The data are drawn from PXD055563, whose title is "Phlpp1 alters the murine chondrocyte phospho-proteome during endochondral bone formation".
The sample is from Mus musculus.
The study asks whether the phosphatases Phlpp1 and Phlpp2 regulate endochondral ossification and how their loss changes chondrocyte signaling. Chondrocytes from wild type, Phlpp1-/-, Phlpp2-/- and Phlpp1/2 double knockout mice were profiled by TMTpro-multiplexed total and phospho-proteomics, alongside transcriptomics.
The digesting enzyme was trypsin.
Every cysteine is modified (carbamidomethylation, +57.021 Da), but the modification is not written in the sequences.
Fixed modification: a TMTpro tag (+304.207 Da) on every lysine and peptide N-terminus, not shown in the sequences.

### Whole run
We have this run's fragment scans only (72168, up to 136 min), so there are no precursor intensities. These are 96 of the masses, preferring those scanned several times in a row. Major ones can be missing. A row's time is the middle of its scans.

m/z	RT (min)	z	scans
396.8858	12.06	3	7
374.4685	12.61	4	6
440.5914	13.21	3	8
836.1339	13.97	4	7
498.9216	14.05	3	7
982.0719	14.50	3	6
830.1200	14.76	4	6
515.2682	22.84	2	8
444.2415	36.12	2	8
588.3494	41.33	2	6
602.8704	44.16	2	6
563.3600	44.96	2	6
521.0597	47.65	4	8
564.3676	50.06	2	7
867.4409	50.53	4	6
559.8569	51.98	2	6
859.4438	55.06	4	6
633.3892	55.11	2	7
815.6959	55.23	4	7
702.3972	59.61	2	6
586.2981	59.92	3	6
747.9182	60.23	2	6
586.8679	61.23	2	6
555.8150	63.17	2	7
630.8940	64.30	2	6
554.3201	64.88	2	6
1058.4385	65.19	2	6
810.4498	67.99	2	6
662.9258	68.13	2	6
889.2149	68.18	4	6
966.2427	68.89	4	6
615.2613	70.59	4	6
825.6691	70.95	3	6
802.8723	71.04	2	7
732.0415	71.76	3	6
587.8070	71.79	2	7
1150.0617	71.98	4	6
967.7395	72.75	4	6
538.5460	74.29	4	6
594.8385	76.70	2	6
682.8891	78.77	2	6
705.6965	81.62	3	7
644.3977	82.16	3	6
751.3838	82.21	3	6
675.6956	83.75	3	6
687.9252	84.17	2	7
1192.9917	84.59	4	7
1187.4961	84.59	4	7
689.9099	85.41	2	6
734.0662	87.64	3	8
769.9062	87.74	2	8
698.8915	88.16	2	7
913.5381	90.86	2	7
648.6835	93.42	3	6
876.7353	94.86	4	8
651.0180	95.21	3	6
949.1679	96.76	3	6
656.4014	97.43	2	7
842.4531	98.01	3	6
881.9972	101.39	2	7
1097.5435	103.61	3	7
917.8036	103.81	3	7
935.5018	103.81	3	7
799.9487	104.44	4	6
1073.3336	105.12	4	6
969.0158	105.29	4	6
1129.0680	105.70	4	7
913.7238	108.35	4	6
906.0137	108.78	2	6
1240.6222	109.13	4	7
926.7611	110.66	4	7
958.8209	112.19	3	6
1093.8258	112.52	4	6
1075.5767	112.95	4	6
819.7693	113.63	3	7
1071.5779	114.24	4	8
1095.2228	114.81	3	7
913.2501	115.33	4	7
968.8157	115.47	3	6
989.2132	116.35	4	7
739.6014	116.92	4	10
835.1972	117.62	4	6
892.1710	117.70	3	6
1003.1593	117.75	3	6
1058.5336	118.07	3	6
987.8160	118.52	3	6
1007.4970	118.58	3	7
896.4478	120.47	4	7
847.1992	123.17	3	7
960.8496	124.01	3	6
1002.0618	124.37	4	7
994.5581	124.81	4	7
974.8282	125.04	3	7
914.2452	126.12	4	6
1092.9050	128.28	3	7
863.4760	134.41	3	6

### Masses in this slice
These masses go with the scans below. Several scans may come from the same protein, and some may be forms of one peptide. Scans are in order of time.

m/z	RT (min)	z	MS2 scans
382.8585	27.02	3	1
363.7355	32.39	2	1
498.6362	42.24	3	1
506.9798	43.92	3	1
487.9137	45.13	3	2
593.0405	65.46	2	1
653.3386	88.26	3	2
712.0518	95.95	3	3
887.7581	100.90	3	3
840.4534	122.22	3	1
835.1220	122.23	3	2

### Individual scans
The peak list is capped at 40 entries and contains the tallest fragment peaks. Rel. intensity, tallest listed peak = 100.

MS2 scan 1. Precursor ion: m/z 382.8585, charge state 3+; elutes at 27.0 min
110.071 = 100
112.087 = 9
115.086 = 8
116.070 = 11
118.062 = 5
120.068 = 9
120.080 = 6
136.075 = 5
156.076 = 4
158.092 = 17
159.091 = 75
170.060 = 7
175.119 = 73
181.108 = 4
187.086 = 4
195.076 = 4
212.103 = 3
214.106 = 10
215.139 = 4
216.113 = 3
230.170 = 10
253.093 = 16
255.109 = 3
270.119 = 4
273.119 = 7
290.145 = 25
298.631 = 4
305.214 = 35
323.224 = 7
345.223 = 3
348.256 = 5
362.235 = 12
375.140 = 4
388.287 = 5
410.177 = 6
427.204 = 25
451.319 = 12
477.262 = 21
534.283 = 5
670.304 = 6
Rank 1: GDGWHDR (high)
Annotation: 175.119: y1 | 290.145: y2 | 427.204: y3 | 214.106: y3 2+ | 670.304: y5 | 362.235: b1 | 477.262: b2 | 534.283: b3 | 158.092: y1-NH3 | 273.119: y2-NH3 | 410.177: y3-NH3 | 298.631: y4-NH3 2+ | 253.093: HD internal | 110.071: H immonium | 112.087: R-NH3 immonium | 159.091: W immonium | 305.214: whole tag

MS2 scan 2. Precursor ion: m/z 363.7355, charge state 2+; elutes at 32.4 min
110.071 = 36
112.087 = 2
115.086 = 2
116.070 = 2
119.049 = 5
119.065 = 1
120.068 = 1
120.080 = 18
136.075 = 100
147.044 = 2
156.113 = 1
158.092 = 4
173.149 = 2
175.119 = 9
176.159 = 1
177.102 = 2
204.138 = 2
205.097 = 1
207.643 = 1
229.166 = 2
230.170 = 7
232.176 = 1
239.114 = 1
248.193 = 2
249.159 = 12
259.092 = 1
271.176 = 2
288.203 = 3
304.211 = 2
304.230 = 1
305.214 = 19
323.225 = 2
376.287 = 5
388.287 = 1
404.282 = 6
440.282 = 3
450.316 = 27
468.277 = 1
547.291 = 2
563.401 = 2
Rank 1: unassigned

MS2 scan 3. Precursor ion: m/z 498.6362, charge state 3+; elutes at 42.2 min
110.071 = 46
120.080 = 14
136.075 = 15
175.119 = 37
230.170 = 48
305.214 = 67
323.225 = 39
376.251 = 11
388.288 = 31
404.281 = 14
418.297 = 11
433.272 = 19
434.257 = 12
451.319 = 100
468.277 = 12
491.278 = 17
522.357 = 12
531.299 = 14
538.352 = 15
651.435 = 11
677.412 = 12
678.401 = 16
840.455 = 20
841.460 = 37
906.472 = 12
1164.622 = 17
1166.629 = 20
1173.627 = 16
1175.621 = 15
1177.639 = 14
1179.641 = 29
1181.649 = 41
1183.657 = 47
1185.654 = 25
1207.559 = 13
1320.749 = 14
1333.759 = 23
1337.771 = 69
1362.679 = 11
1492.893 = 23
Rank 1: QLDRPEK (very low)
Annotation: 451.319: y1 | 677.412: y3 | 433.272: b1 | 305.214: whole tag

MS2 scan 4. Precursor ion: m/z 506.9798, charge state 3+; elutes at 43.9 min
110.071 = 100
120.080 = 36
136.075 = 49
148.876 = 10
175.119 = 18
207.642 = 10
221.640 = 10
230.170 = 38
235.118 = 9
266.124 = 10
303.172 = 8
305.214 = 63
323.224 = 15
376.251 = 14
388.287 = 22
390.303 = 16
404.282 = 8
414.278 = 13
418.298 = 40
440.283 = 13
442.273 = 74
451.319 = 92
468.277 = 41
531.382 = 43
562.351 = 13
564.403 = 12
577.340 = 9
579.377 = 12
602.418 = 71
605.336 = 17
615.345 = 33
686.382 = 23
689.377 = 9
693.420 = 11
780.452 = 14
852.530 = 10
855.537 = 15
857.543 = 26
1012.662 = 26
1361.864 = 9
Rank 1: IIAHSNQK (high)
Annotation: 451.319: y1 | 579.377: y2 | 693.420: y3 | 780.452: y4 | 418.298: b1 | 531.382: b2 | 602.418: b3 | 562.351: y2-NH3 | 390.303: a1 | 110.071: H immonium | 305.214: whole tag

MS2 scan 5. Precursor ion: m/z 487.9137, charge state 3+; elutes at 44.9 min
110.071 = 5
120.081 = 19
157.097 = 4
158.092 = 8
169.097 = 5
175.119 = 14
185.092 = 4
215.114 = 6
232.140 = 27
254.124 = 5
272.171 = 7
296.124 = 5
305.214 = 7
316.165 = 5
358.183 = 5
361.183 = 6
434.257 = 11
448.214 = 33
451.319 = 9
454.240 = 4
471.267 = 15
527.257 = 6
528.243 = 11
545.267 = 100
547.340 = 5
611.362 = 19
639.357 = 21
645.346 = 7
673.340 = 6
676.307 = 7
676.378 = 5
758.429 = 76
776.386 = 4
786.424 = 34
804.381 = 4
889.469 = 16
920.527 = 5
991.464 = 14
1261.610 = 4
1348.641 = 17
Rank 1: no reliable match

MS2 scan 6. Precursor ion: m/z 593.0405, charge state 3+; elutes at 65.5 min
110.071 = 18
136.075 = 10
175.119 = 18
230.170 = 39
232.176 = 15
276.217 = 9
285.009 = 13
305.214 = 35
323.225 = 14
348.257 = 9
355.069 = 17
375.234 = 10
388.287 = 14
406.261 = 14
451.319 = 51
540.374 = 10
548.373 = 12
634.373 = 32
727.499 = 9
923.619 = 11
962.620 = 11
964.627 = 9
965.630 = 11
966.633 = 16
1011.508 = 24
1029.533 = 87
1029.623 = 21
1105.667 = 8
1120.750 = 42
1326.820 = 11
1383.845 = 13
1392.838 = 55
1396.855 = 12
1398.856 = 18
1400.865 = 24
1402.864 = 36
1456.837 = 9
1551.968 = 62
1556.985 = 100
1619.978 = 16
Rank 1: TLDM[+15.9949]IKK (fairly high)
Annotation: 451.319: y1 | 406.261: b1 | 634.373: b3 | 1326.820: b6 | 305.214: whole tag

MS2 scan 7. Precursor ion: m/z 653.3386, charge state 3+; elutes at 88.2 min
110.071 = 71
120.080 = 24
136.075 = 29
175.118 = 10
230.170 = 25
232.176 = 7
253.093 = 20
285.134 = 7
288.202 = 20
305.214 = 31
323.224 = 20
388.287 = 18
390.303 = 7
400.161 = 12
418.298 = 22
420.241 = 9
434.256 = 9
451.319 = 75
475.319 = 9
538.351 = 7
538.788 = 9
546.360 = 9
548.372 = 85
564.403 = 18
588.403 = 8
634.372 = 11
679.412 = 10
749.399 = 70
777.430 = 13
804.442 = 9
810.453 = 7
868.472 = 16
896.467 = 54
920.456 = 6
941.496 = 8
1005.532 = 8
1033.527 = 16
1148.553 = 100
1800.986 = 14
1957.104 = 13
Rank 1: ITDDFHDMMPK (high)
Annotation: 451.319: y1 | 548.372: y2 | 679.412: y3 | 810.453: y4 | 418.298: b1 | 634.372: b3 | 749.399: b4 | 896.467: b5 | 1033.527: b6 | 1148.553: b7 | 390.303: a1 | 868.472: a5 | 1005.532: a6 | 253.093: HD internal | 285.134: FH internal | 400.161: DFH internal | 110.071: H immonium | 120.080: F immonium | 305.214: whole tag

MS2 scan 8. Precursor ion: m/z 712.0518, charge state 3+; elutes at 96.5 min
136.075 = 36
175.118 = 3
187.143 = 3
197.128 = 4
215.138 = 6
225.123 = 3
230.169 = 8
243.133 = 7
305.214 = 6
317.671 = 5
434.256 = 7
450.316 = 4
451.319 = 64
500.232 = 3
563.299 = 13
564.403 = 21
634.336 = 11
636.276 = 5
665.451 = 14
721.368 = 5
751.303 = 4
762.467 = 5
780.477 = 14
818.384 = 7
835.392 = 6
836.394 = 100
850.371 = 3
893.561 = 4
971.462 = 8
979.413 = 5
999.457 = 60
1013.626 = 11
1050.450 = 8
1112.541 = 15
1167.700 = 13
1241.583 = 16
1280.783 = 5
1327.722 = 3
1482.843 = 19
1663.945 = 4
Rank 1: EEASDYLELDTIK (high)
Annotation: 451.319: y1 | 564.403: y2 | 665.451: y3 | 780.477: y4 | 893.561: y5 | 434.256: b1 | 563.299: b2 | 634.336: b3 | 721.368: b4 | 836.394: b5 | 999.457: b6 | 1112.541: b7 | 1241.583: b8 | 762.467: y4-H2O | 818.384: b5-H2O | 971.462: a6 | 187.143: TI-CO internal | 197.128: TI-H2O internal | 215.138: TI internal | 225.123: LE-H2O internal | 243.133: LE internal | 136.075: Y immonium | 305.214: whole tag

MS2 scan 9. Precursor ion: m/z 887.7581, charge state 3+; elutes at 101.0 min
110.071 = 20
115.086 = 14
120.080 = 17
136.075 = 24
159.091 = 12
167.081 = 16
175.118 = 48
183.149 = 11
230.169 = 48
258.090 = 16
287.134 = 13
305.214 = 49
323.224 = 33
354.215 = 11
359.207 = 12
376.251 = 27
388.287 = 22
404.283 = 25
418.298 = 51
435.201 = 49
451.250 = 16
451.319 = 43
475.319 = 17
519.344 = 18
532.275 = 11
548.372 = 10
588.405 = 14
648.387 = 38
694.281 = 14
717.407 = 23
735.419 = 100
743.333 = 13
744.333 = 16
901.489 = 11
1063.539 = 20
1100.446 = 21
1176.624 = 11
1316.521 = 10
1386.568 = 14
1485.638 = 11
Rank 1: LTESPCALVASQYGWSGN[+0.9840]MER (high)
Annotation: 175.118: y1 | 435.201: y3 | 694.281: y6 | 1100.446: y9 | 1386.568: y12 | 1485.638: y13 | 418.298: b1 | 519.344: b2 | 648.387: b3 | 735.419: b4 | 1063.539: b7 | 1176.624: b8 | 287.134: y2-NH3 | 717.407: b4-H2O | 258.090: PC internal | 136.075: Y immonium | 159.091: W immonium | 305.214: whole tag

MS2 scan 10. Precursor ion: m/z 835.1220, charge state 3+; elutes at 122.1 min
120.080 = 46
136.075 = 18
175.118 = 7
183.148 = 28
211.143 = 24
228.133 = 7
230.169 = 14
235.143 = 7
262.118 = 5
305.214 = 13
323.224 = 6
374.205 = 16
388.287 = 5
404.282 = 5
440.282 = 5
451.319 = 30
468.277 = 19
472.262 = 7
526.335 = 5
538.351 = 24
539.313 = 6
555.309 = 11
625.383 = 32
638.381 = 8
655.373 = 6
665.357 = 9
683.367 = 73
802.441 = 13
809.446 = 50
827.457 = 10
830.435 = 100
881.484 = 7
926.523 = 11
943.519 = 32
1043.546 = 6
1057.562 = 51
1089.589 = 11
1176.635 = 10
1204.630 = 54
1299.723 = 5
Rank 1: YSQFINFPIYVW[+15.9949]SSK (fairly high)
Annotation: 451.319: y1 | 538.351: y2 | 625.383: y3 | 827.457: y4 | 926.523: y5 | 1089.589: y6 | 1299.723: y8 | 468.277: b1 | 555.309: b2 | 683.367: b3 | 830.435: b4 | 943.519: b5 | 1057.562: b6 | 1204.630: b7 | 809.446: y4-H2O | 665.357: b3-H2O | 440.282: a1 | 655.373: a3 | 802.441: a4 | 1176.635: a7 | 183.148: PI-CO internal | 211.143: PI internal | 228.133: IN internal | 262.118: NF internal | 374.205: PIY internal | 120.080: F immonium | 136.075: Y immonium | 305.214: whole tag

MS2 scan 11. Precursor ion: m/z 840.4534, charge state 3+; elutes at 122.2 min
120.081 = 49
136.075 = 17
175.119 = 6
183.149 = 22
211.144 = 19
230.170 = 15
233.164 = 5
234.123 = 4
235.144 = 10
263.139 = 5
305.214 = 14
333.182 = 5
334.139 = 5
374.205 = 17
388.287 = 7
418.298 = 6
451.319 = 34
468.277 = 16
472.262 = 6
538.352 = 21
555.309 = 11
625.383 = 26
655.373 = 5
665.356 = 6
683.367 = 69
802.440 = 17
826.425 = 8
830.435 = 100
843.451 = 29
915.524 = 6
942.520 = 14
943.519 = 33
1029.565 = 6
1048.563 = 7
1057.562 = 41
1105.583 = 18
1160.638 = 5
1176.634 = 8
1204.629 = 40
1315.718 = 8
Against scan 10, the neutral mass is about 15.99 Da heavier. Shared peaks include scan 10's b3, b4, b5, b6, b7, y1, y2 and y3. Shifted by that mass: that scan's y4 to 843.451, y5 to 942.520, y6 to 1105.583, y8 to 1315.718.
Rank 1: YSQFINFPIYVW[+31.9898]SSK (fairly high)
Annotation: 451.319: y1 | 538.352: y2 | 625.383: y3 | 843.451: y4 | 942.520: y5 | 1105.583: y6 | 1315.718: y8 | 468.277: b1 | 555.309: b2 | 683.367: b3 | 830.435: b4 | 943.519: b5 | 1057.562: b6 | 1204.629: b7 | 826.425: y4-NH3 | 665.356: b3-H2O | 655.373: a3 | 802.440: a4 | 915.524: a5 | 1029.565: a6 | 1176.634: a7 | 183.149: PI-CO internal | 211.144: PI internal | 235.144: YV-CO internal | 263.139: YV internal | 374.205: PIY internal | 120.081: F immonium | 136.075: Y immonium | 305.214: whole tag

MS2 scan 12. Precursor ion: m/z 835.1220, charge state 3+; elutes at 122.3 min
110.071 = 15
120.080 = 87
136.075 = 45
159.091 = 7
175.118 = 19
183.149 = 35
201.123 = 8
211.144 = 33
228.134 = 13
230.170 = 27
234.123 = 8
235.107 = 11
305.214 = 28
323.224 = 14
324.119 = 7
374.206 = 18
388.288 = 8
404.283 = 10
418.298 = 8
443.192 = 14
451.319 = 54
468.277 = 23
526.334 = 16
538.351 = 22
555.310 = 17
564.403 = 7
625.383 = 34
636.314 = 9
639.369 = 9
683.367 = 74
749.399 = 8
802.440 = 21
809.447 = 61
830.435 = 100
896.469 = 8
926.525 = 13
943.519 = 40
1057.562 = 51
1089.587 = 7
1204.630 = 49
Same precursor as scan 10 and at about the same time. The peaks in common include that scan's b5, b6, b7, y1, y2, y3, y5 and y6.
Rank 1: YSQFINFPIYVW[+15.9949]SSK (medium)
Annotation: 451.319: y1 | 538.351: y2 | 625.383: y3 | 926.525: y5 | 1089.587: y6 | 468.277: b1 | 555.310: b2 | 683.367: b3 | 830.435: b4 | 943.519: b5 | 1057.562: b6 | 1204.630: b7 | 809.447: y4-H2O | 802.440: a4 | 183.149: PI-CO internal | 211.144: PI internal | 228.134: IN internal | 374.206: PIY internal | 120.080: F immonium | 136.075: Y immonium | 159.091: W immonium | 305.214: whole tag

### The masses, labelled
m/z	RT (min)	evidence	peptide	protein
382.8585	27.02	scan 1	GDGWHDR	Nxf1
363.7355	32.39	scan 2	no label	-
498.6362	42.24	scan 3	QLDRPEK (only a guess)	Chd1, if the peptide is right
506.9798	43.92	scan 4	IIAHSNQK	Chd1
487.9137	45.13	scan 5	no label	-
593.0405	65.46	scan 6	TLDM[+15.9949]IKK	Hsp90b1
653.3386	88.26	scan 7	ITDDFHDMMPK	Hsp90b1
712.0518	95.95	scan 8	EEASDYLELDTIK	Hsp90b1
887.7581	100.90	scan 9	LTESPCALVASQYGWSGN[+0.9840]MER	Hsp90b1
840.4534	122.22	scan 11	YSQFINFPIYVW[+31.9898]SSK	Hsp90b1
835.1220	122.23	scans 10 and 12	YSQFINFPIYVW[+15.9949]SSK	Hsp90b1

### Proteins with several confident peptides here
- Scans 6, 7, 8, 9, 10 and 11: 5 peptides of Endoplasmin (Hsp90b1, P08113). These scans cover residues 253-265, 271-285, 418-428, 468-474 and 640-660 of its 802 residues. Scan 12 may belong here too.